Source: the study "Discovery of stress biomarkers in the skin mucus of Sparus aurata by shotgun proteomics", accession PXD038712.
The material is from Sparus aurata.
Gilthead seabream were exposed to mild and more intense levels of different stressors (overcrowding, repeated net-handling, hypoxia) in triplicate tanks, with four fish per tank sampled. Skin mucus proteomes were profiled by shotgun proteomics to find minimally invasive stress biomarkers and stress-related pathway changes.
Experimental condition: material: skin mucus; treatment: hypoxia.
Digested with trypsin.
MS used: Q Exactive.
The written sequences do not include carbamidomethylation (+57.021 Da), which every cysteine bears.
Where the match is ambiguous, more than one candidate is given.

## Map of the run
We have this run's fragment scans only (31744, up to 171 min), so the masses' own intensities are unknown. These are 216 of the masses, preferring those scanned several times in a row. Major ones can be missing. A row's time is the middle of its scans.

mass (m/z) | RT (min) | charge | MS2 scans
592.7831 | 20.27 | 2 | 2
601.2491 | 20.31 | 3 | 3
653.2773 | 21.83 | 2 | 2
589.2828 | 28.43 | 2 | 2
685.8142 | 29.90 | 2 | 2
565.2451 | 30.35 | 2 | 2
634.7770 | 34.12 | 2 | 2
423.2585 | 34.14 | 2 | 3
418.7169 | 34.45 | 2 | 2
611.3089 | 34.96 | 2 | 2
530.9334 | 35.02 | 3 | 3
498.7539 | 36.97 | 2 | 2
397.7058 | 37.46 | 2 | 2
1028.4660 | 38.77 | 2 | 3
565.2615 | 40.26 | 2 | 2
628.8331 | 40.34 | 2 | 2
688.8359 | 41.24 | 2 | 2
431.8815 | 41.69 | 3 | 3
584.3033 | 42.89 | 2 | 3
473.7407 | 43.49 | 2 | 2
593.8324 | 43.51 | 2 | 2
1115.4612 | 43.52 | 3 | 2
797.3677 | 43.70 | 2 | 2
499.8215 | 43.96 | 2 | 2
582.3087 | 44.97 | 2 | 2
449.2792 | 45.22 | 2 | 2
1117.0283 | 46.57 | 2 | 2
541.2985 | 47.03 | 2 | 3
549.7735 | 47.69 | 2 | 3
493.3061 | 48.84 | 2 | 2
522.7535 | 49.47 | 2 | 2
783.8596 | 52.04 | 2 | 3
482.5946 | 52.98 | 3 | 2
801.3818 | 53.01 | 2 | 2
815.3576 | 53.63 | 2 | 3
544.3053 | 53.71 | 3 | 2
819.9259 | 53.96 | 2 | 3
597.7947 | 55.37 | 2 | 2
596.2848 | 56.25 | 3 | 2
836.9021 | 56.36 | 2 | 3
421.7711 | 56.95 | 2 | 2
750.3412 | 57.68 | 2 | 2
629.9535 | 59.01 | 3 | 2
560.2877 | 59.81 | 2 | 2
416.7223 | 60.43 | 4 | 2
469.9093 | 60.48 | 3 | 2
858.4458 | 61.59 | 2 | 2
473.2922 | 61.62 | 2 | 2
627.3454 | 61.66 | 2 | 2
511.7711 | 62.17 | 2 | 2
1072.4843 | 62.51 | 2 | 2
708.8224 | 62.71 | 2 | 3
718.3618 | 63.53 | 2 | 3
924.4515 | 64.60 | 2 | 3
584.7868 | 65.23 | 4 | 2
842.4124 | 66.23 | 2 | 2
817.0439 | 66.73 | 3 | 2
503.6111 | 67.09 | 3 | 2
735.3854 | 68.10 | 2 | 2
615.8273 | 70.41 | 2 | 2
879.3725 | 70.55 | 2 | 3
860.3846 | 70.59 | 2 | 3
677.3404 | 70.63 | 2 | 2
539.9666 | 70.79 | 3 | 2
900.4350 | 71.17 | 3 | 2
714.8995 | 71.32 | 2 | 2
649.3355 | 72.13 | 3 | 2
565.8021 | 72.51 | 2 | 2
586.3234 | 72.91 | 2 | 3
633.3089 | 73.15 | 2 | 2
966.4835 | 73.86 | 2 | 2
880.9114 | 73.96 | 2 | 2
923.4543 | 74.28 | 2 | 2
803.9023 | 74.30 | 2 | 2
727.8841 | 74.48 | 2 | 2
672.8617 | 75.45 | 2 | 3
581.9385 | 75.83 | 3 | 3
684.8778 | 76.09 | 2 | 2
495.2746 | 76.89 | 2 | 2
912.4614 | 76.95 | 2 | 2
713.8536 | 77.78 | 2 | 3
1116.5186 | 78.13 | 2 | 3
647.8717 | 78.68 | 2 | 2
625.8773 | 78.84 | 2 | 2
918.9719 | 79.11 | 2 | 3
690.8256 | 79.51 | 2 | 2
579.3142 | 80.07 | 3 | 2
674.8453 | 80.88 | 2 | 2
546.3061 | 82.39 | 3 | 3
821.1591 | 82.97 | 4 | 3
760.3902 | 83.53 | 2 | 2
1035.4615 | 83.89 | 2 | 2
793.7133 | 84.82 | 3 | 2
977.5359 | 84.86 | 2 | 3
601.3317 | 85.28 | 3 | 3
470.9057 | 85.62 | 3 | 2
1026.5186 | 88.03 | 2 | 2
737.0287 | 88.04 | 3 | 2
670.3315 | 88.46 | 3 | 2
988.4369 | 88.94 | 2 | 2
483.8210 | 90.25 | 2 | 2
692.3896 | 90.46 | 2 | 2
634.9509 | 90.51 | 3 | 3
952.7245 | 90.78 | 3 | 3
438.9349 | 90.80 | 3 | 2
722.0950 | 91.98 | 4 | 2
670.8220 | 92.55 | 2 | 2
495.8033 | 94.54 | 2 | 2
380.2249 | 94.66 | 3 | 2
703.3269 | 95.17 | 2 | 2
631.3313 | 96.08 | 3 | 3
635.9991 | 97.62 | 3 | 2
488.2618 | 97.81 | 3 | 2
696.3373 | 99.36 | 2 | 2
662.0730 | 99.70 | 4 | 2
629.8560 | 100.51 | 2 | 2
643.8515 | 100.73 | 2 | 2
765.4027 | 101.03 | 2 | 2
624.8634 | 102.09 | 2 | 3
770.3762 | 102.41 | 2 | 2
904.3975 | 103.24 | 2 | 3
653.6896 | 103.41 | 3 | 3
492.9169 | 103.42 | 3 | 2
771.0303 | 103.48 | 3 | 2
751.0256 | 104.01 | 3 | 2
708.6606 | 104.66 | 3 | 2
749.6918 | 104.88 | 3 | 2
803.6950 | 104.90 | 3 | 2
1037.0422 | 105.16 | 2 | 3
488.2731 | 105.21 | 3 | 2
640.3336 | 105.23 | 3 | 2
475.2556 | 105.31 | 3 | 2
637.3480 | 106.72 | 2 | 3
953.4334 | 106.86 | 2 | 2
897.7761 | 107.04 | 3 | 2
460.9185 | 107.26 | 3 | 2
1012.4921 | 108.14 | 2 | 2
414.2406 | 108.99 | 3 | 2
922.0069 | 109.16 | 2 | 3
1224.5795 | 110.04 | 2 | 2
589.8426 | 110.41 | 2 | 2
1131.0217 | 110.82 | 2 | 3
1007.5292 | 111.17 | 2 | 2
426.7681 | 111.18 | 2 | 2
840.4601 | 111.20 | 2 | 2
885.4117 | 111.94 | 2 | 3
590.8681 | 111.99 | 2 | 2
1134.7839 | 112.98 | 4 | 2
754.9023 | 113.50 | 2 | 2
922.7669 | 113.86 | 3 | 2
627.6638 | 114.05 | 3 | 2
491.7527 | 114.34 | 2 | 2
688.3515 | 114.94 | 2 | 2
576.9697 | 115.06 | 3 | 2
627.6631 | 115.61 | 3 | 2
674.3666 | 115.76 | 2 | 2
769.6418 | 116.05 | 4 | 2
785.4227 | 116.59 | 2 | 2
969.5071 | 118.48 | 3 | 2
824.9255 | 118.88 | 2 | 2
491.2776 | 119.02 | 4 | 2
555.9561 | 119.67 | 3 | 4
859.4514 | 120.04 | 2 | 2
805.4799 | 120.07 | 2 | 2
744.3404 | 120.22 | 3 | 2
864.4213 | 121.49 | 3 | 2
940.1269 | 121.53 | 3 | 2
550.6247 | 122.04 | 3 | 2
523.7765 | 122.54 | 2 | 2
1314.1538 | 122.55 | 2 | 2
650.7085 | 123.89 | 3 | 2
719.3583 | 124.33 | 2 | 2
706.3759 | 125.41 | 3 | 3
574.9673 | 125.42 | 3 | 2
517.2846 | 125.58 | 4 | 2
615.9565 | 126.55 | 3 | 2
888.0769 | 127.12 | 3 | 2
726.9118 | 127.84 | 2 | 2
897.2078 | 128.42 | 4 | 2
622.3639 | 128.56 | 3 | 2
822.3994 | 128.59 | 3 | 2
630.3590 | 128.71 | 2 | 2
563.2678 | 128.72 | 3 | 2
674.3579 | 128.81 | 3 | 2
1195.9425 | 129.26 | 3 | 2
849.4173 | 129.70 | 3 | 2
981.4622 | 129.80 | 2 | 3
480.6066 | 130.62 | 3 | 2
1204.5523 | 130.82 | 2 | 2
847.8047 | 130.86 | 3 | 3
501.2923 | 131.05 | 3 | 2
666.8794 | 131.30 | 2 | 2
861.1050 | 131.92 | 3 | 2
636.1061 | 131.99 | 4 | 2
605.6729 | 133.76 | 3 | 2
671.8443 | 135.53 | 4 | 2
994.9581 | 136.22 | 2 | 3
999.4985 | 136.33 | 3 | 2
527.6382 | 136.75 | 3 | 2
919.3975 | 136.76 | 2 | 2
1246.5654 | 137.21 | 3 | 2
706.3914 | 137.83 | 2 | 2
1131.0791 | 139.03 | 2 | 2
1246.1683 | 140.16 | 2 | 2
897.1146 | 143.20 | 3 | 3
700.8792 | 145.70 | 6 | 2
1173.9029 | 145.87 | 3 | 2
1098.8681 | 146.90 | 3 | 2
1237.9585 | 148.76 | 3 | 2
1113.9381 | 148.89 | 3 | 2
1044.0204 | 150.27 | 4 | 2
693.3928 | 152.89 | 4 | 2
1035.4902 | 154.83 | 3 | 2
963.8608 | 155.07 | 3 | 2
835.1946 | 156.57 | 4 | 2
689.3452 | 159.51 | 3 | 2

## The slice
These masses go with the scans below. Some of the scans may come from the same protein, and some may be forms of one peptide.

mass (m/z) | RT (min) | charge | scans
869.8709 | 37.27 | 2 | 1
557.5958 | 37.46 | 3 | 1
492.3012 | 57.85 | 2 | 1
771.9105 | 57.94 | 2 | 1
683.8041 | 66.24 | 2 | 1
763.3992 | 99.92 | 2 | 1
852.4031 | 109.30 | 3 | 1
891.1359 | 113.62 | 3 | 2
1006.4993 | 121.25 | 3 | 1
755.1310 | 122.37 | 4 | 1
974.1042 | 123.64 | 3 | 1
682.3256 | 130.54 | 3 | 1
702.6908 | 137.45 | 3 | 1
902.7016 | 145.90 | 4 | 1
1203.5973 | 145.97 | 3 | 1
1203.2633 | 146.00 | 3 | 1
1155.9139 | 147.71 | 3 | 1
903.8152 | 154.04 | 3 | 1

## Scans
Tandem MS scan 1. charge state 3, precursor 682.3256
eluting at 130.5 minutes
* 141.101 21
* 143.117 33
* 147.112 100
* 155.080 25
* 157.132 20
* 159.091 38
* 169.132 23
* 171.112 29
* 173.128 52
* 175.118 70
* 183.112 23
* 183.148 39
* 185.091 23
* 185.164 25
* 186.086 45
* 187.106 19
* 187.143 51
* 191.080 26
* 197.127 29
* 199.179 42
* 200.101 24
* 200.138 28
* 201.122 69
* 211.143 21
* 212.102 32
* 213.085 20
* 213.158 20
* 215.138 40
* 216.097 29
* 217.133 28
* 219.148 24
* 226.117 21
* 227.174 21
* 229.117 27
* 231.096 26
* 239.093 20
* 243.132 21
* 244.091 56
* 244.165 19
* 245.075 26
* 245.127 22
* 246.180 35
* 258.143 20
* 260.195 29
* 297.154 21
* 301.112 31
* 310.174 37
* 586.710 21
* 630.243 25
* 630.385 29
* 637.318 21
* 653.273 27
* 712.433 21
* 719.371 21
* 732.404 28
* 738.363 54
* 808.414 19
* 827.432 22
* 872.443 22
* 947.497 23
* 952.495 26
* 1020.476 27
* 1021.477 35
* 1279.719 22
ID: MPFYNPGGTQTLTEFDVK
Confidence: 90%
Annotated peaks:
147.112	y1
246.180	y2
637.318	y5
738.363	y6
952.495	y8
653.273	b5

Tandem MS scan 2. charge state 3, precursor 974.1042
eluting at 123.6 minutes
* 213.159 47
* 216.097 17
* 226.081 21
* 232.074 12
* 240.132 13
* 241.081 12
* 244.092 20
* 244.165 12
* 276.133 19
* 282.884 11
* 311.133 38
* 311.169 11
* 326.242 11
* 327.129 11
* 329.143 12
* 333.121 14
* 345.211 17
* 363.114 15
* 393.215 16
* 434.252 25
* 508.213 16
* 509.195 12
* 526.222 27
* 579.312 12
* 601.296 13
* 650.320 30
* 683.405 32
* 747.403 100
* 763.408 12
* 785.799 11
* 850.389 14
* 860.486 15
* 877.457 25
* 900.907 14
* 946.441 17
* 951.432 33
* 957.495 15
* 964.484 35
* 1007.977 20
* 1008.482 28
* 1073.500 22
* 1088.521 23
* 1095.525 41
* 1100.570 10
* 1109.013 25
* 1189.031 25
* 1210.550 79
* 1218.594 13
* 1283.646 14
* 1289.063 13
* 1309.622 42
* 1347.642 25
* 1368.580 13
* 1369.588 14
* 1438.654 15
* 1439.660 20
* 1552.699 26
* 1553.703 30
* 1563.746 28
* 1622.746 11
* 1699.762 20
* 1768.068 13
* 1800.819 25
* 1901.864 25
ID: EAQNTCAMLTTFNEVDMSNISEMRK
Confidence: 99%
Annotated peaks:
434.252	y3
650.320	y5
763.408	y6
877.457	y7
964.484	y8
1095.525	y9
1210.550	y10
1309.622	y11
1438.654	y12
1552.699	y13
1699.762	y14
850.389	y14^2
1800.819	y15
900.907	y15^2
1901.864	y16
951.432	y16^2
1007.977	y17^2
1073.500	y18^2
1109.013	y19^2
1189.031	y20^2
329.143	b3
1368.580	b12
311.133	b3-H2O
526.222	b5-H2O
216.097	int. NT
226.081	int. NE-H2O
232.074	int. CA
244.092	int. NE
333.121	int. TCA
363.114	int. CAM
1008.482	y17^2 isotope
1369.588	b12 isotope
1439.660	y12 isotope
1553.703	y13 isotope

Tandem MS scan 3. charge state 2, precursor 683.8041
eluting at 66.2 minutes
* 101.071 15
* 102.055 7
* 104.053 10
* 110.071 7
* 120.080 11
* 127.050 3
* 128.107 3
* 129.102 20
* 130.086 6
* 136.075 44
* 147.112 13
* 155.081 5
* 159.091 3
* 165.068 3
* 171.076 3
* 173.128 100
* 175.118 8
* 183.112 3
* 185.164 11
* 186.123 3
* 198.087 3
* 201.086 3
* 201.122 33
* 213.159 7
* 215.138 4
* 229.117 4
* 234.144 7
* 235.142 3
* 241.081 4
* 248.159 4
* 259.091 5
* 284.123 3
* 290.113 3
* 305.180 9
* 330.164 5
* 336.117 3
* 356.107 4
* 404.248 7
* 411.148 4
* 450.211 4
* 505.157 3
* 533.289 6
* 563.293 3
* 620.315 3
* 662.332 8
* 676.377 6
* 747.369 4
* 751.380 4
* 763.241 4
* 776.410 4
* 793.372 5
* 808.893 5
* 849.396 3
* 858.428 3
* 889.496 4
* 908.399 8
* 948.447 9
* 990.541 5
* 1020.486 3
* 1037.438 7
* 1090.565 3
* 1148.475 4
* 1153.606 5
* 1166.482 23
ID: TVEEDMEEVASK
Confidence: 99%
Annotated peaks:
147.112	y1
234.144	y2
305.180	y3
404.248	y4
533.289	y5
662.332	y6
793.372	y7
908.399	y8
1037.438	y9
1166.482	y10
201.122	b2
330.164	b3
129.102	y1-H2O
130.086	y1-NH3
1148.475	y10-H2O
183.112	b2-H2O
173.128	a2
229.117	int. VE
241.081	int. EE-H2O
259.091	int. EE
505.157	int. EEDM
102.055	Imm-E
104.053	Imm-M

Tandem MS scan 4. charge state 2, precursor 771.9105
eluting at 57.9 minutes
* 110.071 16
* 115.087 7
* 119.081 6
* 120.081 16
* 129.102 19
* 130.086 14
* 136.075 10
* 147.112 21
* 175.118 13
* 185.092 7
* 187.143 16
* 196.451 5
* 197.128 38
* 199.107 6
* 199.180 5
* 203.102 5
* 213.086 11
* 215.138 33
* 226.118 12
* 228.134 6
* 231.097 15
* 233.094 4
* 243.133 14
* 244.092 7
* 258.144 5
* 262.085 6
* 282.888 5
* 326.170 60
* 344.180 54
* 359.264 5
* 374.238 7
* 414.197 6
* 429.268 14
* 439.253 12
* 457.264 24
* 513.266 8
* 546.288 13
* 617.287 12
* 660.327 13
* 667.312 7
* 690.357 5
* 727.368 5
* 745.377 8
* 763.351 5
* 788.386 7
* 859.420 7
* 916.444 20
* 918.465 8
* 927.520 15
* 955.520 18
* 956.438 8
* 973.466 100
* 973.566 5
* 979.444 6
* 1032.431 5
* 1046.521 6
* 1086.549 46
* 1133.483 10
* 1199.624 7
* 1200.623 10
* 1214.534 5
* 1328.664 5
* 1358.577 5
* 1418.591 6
ID: LTEILGGAQNGDQVK
Confidence: 99%
Annotated peaks:
147.112	y1
374.238	y3
546.288	y5
660.327	y6
788.386	y7
859.420	y8
916.444	y9
973.466	y10
1086.549	y11
1199.624	y12
1328.664	y13
215.138	b2
344.180	b3
457.264	b4
129.102	y1-H2O
130.086	y1-NH3
956.438	y10-NH3
197.128	b2-H2O
326.170	b3-H2O
439.253	b4-H2O
187.143	a2
429.268	a4
203.102	int. TE-CO
213.086	int. TE-H2O
228.134	int. QV
231.097	int. TE
243.133	int. EI
244.092	int. DQ
1200.623	y12 isotope
Likely interfering peptide: IRTEASSPLPQTDSYSYNQR (3+), giving y1 175.118, y5 667.312, b7 745.377, b9 955.520, y8 1032.431, y9 1133.483

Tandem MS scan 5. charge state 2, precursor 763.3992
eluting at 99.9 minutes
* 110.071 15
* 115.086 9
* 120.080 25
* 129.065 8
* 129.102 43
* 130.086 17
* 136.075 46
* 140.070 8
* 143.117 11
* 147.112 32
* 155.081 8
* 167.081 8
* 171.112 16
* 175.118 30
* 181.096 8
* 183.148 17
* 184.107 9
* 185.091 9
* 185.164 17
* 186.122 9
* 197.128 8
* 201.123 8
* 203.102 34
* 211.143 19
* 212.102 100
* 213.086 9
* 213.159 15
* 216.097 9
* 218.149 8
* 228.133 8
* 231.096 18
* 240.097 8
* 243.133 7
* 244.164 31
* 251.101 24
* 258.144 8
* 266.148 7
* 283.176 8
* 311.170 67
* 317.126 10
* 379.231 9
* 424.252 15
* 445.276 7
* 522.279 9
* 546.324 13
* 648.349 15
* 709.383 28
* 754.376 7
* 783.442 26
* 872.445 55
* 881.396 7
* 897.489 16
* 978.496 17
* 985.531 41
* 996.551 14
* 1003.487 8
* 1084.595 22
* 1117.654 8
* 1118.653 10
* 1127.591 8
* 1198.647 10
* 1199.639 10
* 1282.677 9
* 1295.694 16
ID: TEPNVLYYTNLAK
Confidence: 99%
Annotated peaks:
147.112	y1
218.149	y2
445.276	y4
546.324	y5
709.383	y6
872.445	y7
985.531	y8
1084.595	y9
1198.647	y10
1295.694	y11
648.349	y11^2
231.096	b2
129.102	y1-H2O
130.086	y1-NH3
201.123	y2-NH3
213.086	b2-H2O
203.102	a2
311.170	int. PNV
424.252	int. PNVL
136.075	Imm-Y

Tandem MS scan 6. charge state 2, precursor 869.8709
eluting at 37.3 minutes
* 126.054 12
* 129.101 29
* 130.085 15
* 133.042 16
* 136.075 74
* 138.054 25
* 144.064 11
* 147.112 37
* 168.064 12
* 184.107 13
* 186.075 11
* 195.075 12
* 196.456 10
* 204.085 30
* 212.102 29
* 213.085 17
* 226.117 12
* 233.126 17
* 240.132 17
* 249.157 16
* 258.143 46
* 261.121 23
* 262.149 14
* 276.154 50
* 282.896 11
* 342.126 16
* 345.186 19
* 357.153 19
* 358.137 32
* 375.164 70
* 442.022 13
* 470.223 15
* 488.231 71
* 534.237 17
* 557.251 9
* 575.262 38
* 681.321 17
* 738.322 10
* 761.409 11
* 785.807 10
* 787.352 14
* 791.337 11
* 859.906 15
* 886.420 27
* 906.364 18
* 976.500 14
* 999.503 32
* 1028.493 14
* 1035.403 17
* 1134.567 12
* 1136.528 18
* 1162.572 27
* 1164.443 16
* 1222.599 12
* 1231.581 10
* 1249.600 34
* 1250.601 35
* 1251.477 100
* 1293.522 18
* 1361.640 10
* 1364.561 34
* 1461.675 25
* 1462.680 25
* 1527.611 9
ID: NPYISEEDQEEEEK
Confidence: 99%
Annotated peaks:
147.112	y1
276.154	y2
534.237	y4
791.337	y6
906.364	y7
1035.403	y8
1164.443	y9
1251.477	y10
1364.561	y11
1527.611	y12
212.102	b2
375.164	b3
129.101	y1-H2O
130.085	y1-NH3
258.143	y2-H2O
195.075	b2-NH3
357.153	b3-H2O
358.137	b3-NH3
184.107	a2
233.126	int. PY-CO
261.121	int. PY
136.075	Imm-Y
Likely interfering peptide: TSRPESEVIYSPDEK (2+), giving b3 345.186, y4 488.231, y5 575.262, y6 738.322, b7 787.352, b8 886.420, b9 999.503, b10 1162.572, b11 1249.600, b13 1461.675

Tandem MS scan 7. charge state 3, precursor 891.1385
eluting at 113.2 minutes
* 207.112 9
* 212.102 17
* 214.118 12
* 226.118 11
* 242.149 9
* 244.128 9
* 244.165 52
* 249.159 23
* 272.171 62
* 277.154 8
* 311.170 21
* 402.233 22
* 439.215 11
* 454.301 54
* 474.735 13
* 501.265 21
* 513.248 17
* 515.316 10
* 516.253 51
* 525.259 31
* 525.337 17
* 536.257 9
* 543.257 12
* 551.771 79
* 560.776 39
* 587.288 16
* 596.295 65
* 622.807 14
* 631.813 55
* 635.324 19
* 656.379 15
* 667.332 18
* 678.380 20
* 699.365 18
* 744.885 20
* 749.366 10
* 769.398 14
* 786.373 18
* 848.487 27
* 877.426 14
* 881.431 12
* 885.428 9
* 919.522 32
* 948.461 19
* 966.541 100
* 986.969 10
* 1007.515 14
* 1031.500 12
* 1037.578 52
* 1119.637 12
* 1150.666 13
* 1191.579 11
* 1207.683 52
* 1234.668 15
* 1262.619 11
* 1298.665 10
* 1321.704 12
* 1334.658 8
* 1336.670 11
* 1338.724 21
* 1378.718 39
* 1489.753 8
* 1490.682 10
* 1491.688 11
ID: AAQHQVNQATAAAAMGIAPNVMAPLPK
Confidence: 90%
Annotated peaks:
244.165	y2
454.301	y4
525.337	y5
656.379	y6
966.541	y9
1037.578	y10
1150.666	y11
1207.683	y12
1338.724	y13
536.257	b5
635.324	b6
749.366	b7
877.426	b8
439.215	b8^2
948.461	b9
474.735	b9^2
525.259	b10^2
560.776	b11^2
1191.579	b12
596.295	b12^2
1262.619	b13
631.813	b13^2
667.332	b14^2
1321.704	y13-NH3
1031.500	b10-H2O
516.253	b10-H2O^2
551.771	b11-H2O^2
587.288	b12-H2O^2
622.807	b13-H2O^2
212.102	int. PN
214.118	int. VN
226.118	int. ATA-H2O
242.149	int. GIA
244.128	int. ATA
311.170	int. PNV
513.248	int. PNVMA
Likely interfering peptide: YLQGSDSIAGIYLGPTK (2+), giving b2 277.154, y4 402.233, y5 515.316, y6 678.380, y8 848.487, y9 919.522, y11 1119.637, y12 1234.668, y14 1378.718

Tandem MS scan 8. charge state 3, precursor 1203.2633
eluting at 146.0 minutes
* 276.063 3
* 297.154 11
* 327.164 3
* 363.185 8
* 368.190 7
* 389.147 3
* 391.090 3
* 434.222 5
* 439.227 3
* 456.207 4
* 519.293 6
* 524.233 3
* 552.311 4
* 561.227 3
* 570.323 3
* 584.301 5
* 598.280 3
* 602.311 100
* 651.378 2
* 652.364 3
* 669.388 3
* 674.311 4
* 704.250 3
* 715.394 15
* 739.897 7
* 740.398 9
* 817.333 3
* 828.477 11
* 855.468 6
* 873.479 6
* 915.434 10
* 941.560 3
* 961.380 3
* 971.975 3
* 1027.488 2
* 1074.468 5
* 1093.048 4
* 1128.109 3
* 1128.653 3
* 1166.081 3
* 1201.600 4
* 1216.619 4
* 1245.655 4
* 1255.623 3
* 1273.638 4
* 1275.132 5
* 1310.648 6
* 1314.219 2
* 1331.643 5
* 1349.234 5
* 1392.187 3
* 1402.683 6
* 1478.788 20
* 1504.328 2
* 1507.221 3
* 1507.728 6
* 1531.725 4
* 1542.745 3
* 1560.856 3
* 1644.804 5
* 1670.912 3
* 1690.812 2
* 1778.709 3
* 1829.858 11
ID: NLPAQATEYAFAFIQIPQDEDARADVVDCIVK
Confidence: 90%
Annotated peaks:
519.293	y4
1245.655	y11
1829.858	y16
915.434	y16^2
971.975	y17^2
1166.081	y20^2
1201.600	y21^2
1275.132	y22^2
1310.648	y23^2
1392.187	y24^2
1507.221	y26^2
1542.745	y27^2
1690.812	y30^2
1027.488	y18-NH3^2
297.154	int. PAQ
368.190	int. PAQA
389.147	int. DCI
598.280	int. PAQATE
1507.728	y26^2 isotope

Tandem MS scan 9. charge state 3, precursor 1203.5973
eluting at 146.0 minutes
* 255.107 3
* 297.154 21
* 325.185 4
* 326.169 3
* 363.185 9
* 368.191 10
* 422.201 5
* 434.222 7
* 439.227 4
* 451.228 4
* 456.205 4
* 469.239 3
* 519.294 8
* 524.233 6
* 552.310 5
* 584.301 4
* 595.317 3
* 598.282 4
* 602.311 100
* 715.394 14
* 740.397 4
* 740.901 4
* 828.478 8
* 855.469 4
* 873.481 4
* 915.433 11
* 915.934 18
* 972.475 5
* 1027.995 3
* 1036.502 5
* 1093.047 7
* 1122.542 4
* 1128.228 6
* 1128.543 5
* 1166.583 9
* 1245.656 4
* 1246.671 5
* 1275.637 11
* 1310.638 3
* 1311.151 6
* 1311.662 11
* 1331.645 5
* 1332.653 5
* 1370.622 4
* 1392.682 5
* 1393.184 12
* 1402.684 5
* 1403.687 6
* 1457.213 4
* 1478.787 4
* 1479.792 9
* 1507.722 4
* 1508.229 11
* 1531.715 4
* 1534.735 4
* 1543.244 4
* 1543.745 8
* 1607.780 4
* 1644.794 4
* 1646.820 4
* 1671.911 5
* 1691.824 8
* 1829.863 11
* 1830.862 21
Relative to scan 8, this peptide measures about 1.00 Da heavier. Shared peaks include that scan's y4 and y11. Shifted by that mass, divided by the ion's charge: scan 8's y16 to 1830.862, y16^2 to 915.934, y17^2 to 972.475, y20^2 to 1166.583, y22^2 to 1275.637.
ID: NLPAQATEYAFAFIQIPQ[+0.9840]DEDARADVVDCIVK
Confidence: 80%
Annotated peaks:
519.294	y4
1245.656	y11
1830.862	y16
915.934	y16^2
972.475	y17^2
1036.502	y18^2
1093.047	y19^2
1166.583	y20^2
1275.637	y22^2
1311.151	y23^2
1392.682	y24^2
1457.213	y25^2
1507.722	y26^2
1543.244	y27^2
325.185	b3
595.317	b6
1331.645	b24^2
715.394	y6-H2O
1027.995	y18-NH3^2
1534.735	y27-NH3^2
297.154	int. PAQ
368.191	int. PAQA
469.239	int. PAQAT
598.282	int. PAQATE
1311.662	y23^2 isotope
1393.184	y24^2 isotope
1508.229	y26^2 isotope
1543.745	y27^2 isotope

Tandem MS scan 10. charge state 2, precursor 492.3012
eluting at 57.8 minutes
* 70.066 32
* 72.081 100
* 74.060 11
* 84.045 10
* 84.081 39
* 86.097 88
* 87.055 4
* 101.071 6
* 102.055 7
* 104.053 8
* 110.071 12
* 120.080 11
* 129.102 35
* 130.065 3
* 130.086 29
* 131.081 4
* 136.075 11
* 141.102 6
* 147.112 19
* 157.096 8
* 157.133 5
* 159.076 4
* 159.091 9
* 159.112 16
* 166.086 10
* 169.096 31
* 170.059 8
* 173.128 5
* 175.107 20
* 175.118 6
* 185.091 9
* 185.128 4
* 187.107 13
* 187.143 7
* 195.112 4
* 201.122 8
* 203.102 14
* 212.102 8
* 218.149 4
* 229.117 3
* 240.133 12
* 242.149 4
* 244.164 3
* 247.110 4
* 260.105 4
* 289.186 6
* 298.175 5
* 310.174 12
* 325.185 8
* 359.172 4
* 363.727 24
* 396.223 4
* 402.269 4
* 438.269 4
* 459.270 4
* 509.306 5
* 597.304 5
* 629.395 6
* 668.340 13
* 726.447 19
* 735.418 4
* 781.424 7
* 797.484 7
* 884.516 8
ID: VSAPNLLAAK
Confidence: 90%
Annotated peaks:
147.112	y1
218.149	y2
289.186	y3
402.269	y4
629.395	y6
726.447	y7
363.727	y7^2
797.484	y8
884.516	y9
187.107	b2
129.102	y1-H2O
130.086	y1-NH3
201.122	y2-NH3
169.096	b2-H2O
240.133	b3-H2O
159.112	a2
131.081	int. SA-CO
157.133	int. LA-CO
159.076	int. SA
185.128	int. LA
212.102	int. PN
325.185	int. PNL
396.223	int. APNL
438.269	int. PNLL
509.306	int. PNLLA
70.066	Imm-P
72.081	Imm-V
84.081	Imm-K-NH3
86.097	Imm-L/I
87.055	Imm-N

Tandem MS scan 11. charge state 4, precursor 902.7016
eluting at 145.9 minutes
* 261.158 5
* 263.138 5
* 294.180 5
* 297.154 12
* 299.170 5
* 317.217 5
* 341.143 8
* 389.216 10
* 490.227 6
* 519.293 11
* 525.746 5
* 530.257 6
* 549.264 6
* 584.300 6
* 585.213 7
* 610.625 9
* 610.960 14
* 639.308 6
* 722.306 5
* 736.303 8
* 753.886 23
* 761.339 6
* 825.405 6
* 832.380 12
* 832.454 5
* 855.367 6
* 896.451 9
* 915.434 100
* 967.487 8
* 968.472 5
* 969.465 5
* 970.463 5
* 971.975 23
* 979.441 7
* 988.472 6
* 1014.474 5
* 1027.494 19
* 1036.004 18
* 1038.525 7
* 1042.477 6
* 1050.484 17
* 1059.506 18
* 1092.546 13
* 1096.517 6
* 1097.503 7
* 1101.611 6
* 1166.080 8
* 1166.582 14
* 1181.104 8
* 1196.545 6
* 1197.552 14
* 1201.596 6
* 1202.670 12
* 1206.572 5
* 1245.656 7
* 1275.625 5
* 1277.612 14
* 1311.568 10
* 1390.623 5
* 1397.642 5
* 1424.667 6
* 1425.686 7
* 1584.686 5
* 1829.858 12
The same neutral mass as scan 8, in a different charge state and at about the same time. Shared peaks include that scan's y4, y11, y16, y16^2, y17^2, y20^2 and y21^2.
ID: NLPAQATEYAFAFIQIPQDEDARADVVDCIVK
Confidence: 90%
Annotated peaks:
519.293	y4
832.454	y7
1245.656	y11
1829.858	y16
915.434	y16^2
610.625	y16^3
971.975	y17^2
1036.004	y18^2
1092.546	y19^2
1166.080	y20^2
1201.596	y21^2
825.405	b8
988.472	b9
1059.506	b10
1206.572	b11
1277.612	b12
1424.667	b13
1027.494	y18-NH3^2
970.463	b9-H2O
1042.477	b10-NH3
261.158	int. FI
297.154	int. PAQ
341.143	int. PQD
389.216	int. FIQ
585.213	int. PQDED
610.960	y16^3 isotope
1166.582	y20^2 isotope

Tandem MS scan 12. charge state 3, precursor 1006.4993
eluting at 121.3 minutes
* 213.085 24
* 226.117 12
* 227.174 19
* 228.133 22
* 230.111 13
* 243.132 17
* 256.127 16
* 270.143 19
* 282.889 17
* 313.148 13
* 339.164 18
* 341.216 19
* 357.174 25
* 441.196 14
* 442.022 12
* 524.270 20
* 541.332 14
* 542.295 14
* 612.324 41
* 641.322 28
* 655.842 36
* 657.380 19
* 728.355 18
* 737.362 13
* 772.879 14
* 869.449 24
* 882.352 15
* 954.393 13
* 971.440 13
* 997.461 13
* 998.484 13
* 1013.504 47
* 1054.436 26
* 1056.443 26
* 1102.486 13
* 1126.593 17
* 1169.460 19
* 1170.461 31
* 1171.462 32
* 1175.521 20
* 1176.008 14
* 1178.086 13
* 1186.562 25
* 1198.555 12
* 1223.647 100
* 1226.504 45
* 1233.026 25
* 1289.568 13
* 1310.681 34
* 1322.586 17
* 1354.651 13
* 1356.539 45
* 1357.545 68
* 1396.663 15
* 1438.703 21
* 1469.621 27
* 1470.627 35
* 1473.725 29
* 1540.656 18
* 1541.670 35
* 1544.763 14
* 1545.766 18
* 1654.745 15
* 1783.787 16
ID: LINYCHSQGISVTAYSPLGSPDRPWAK
Confidence: 90%
Annotated peaks:
657.380	y5
869.449	y7
1013.504	y9
1126.593	y10
1223.647	y11
612.324	y11^2
1310.681	y12
655.842	y12^2
227.174	b2
341.216	b3
1186.562	b10
1473.725	b13
737.362	b13^2
1544.763	b14
772.879	b14^2
1056.443	b9-NH3
1354.651	b12-H2O
728.355	b13-H2O^2
1545.766	b14 isotope

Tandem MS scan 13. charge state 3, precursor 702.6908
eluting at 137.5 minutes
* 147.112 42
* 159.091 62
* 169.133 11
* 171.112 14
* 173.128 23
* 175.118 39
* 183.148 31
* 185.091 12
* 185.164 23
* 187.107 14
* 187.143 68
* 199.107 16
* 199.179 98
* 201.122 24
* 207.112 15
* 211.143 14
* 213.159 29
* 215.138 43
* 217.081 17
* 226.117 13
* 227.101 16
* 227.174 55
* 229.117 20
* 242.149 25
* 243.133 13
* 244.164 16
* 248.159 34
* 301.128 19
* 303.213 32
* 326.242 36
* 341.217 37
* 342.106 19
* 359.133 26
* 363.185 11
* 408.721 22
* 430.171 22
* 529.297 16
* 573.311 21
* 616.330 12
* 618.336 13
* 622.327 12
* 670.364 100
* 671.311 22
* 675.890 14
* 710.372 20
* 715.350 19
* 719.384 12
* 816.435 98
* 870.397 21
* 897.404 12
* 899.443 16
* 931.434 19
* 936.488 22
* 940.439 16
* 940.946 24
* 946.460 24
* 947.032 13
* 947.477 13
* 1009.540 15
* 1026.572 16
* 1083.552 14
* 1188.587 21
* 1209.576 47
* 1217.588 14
ID: LLLQYHEPELCSFLDTK
Confidence: 90%
Annotated peaks:
147.112	y1
248.159	y2
363.185	y3
710.372	y6
870.397	y7
1209.576	y10
940.439	y15^2
227.174	b2
931.434	y15-H2O^2
199.179	a2
430.171	int. YHE
940.946	y15^2 isotope

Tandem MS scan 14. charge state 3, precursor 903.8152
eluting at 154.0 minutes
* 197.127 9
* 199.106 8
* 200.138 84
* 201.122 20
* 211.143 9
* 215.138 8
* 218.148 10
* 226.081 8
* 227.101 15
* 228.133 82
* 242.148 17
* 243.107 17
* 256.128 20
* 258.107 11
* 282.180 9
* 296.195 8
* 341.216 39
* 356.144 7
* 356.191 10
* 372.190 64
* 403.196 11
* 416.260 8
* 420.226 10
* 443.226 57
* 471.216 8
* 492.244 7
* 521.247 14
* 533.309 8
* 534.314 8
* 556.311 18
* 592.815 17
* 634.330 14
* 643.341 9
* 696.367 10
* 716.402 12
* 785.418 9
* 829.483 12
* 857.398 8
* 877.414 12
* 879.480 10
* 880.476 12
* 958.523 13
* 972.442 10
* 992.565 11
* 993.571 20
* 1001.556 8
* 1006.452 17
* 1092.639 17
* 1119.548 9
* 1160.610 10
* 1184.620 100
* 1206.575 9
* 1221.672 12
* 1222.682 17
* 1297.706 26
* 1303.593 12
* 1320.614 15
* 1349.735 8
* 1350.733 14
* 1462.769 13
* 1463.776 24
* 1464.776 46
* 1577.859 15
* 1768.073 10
ID: [-17.0265]-QLFALSAAAEEQGILPEELSNVIQR
Confidence: 90%
Annotated peaks:
416.260	y3
716.402	y6
829.483	y7
958.523	y8
1184.620	y10
592.815	y10^2
1297.706	y11
372.190	b3
443.226	b4
556.311	b5
643.341	b6
785.418	b8
1577.859	y14-H2O
1160.610	y22-H2O^2
696.367	b7-H2O
197.127	a2
341.216	int. VIQ
356.144	int. PEE
Likely interfering peptide: YSLQLNQLQAMVNSLENELSQMR (3+), giving b4 492.244, y4 521.247, y5 634.330, y7 877.414, y8 1006.452, y9 1119.548, y10 1206.575, y11 1320.614

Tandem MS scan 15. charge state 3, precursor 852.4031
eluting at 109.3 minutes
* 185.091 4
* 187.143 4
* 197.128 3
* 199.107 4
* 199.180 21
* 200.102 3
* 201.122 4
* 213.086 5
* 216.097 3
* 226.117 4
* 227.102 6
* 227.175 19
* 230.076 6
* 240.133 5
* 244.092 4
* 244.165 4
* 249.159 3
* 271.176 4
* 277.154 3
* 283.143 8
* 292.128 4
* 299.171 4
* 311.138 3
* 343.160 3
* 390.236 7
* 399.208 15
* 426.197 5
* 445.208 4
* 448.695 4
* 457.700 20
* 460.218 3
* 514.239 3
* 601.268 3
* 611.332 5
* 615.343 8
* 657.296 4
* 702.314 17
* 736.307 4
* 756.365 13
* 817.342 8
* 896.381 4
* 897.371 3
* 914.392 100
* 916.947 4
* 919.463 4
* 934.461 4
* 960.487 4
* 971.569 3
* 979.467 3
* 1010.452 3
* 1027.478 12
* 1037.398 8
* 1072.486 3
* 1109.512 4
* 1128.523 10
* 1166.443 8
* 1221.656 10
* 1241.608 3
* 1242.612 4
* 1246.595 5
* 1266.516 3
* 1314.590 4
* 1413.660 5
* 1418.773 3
ID: HIDGAYVYQNETEVGEGVNAM[+15.9949]IK picked at isotope +2
Confidence: 50%
Not ruled out: HIDGAYVYQN[+0.9840]ETEVGEGVNAM[+15.9949]IK picked at isotope +1 5%
The 1 Da shift has two readings: isotope or deamidation.
Annotated peaks (top candidate):
934.461	y9
657.296	b6
756.365	b7
460.218	b8^2
1246.595	y12-NH3

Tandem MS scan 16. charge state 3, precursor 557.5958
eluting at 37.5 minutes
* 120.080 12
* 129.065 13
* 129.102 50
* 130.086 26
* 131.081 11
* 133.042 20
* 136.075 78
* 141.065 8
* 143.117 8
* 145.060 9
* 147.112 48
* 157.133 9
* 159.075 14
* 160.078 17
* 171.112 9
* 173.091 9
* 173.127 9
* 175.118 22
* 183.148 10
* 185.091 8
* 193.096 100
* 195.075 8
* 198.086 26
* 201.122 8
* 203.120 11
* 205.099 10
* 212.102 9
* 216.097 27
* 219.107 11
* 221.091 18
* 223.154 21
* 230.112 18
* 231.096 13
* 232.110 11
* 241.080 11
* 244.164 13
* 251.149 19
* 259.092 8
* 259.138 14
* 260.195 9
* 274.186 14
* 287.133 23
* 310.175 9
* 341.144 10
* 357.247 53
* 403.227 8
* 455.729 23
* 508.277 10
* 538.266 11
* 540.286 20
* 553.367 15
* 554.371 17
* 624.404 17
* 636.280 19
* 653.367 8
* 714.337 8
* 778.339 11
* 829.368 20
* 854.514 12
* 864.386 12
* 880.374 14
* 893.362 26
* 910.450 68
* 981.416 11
ID: ASGAIGSGCPCIHEVR
Confidence: 99%
Annotated peaks:
175.118	y1
274.186	y2
403.227	y3
540.286	y4
653.367	y5
910.450	y7
455.729	y7^2
636.280	y11^2
159.075	b2
216.097	b3
287.133	b4
141.065	b2-H2O
198.086	b3-H2O
131.081	a2
259.138	a4
133.042	Imm-C(cam)

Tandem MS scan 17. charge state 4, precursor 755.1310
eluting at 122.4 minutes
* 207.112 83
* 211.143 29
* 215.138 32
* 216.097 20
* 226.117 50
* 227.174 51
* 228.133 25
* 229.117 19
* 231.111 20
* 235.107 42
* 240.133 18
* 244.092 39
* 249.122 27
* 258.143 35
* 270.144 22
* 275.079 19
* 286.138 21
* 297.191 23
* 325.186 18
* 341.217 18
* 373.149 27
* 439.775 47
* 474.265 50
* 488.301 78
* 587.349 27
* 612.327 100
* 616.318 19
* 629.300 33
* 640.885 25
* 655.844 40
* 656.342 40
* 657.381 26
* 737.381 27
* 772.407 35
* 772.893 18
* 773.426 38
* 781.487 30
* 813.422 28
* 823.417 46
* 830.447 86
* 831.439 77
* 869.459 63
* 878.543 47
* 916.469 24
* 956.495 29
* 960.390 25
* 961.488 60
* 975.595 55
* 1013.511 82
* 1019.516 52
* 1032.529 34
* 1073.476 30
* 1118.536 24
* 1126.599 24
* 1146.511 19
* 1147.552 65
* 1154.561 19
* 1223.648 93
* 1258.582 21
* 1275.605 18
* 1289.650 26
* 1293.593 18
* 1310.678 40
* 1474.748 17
Same neutral mass as scan 12, in a different charge state. The peaks in common include scan 12's y5, y7, y9, y10, y11, y11^2, y12 and y12^2.
ID: LINYCHSQGISVTAYSPLGSPDRPWAK
Confidence: 99%
Annotated peaks:
657.381	y5
772.407	y6
258.143	y6^3
869.459	y7
956.495	y8
1013.511	y9
1126.599	y10
1223.648	y11
612.327	y11^2
1310.678	y12
655.844	y12^2
737.381	y13^2
823.417	y15^2
916.469	y17^2
227.174	b2
341.217	b3
1073.476	b9
656.342	y12^2 isotope

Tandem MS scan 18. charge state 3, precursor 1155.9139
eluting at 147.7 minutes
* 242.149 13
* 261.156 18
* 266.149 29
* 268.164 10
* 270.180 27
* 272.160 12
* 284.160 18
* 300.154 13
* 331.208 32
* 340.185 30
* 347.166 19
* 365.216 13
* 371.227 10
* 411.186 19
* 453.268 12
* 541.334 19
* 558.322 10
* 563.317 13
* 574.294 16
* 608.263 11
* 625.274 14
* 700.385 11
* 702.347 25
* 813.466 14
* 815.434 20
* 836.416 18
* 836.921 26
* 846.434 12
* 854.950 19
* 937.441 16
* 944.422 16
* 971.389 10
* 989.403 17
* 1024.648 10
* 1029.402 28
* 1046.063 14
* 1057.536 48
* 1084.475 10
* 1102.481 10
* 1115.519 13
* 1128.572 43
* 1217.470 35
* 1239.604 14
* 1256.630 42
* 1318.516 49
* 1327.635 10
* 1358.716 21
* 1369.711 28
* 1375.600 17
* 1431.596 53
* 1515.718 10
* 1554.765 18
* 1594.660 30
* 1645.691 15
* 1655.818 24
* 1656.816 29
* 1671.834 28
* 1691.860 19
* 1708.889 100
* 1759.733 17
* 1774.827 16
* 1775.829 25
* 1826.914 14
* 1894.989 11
ID: EEDTDLSQALCLPVSVPEILQANQLQQDGVR
Confidence: 90%
Annotated peaks:
331.208	y3
574.294	y5
702.347	y6
815.434	y7
1057.536	y9
1128.572	y10
1256.630	y11
1369.711	y12
1708.889	y15
854.950	y15^2
1894.989	y17
1046.063	y19^2
989.403	b9
1102.481	b10
1375.600	b12
1239.604	y11-NH3
1691.860	y15-NH3
846.434	y15-NH3^2
971.389	b9-H2O
1084.475	b10-H2O
266.149	int. PVS-H2O
284.160	int. PVS
340.185	int. PEI
453.268	int. PEIL
Likely interfering peptide: VAVITGITGQDGSYLAEFLLNK (2+), giving y2 261.156, b3 270.180, b6 541.334, y14 1554.765, y15 1655.818

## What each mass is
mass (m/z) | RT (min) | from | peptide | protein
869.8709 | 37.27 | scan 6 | NPYISEEDQEEEEK | NEMF
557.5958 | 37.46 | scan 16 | ASGAIGSGCPCIHEVR | NUP85
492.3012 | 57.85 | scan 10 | VSAPNLLAAK | NEMF
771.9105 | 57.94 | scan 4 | LTEILGGAQNGDQVK | NEMF
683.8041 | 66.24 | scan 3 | TVEEDMEEVASK | NEMF
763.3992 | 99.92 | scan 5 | TEPNVLYYTNLAK | dnajc3b
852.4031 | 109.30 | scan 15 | HIDGAYVYQNETEVGEGVNAM[+15.9949]IK picked at isotope +2 (only a guess) | AKR1B1, if the peptide is right
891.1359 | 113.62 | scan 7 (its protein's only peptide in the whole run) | AAQHQVNQATAAAAMGIAPNVMAPLPK | MBNL1 (rests on one peptide)
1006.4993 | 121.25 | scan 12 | LINYCHSQGISVTAYSPLGSPDRPWAK | AKR1B1
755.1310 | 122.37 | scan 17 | LINYCHSQGISVTAYSPLGSPDRPWAK | AKR1B1
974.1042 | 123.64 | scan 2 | EAQNTCAMLTTFNEVDMSNISEMRK | DLST
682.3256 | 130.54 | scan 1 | MPFYNPGGTQTLTEFDVK | NUP85
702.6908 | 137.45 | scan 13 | LLLQYHEPELCSFLDTK | TBC1D23
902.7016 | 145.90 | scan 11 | NLPAQATEYAFAFIQIPQDEDARADVVDCIVK | SND1
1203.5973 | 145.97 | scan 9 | NLPAQATEYAFAFIQIPQ[+0.9840]DEDARADVVDCIVK (uncertain) | SND1, if the peptide is right
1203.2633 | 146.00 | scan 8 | NLPAQATEYAFAFIQIPQDEDARADVVDCIVK | SND1
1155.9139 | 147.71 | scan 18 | EEDTDLSQALCLPVSVPEILQANQLQQDGVR | TBC1D23
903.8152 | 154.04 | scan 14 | [-17.0265]-QLFALSAAAEEQGILPEELSNVIQR | GNAI2

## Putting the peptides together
- Scans 1 and 16: 2 peptides of Nuclear pore complex protein Nup85 (NUP85, A0A671XDD7). These scans cover residues 40-55 and 237-254 of its 651 residues.
- Scans 3, 4, 6 and 10: 4 peptides of Ribosome quality control complex subunit NEMF (NEMF, A0A671V5B2). These scans cover residues 170-184, 413-426, 670-681 and 1062-1071 of its 1073 residues.
- Scans 13 and 18: 2 peptides of TBC1 domain family member 23 (TBC1D23, A0A671W6L2). These scans cover residues 169-185 and 303-333 of its 697 residues.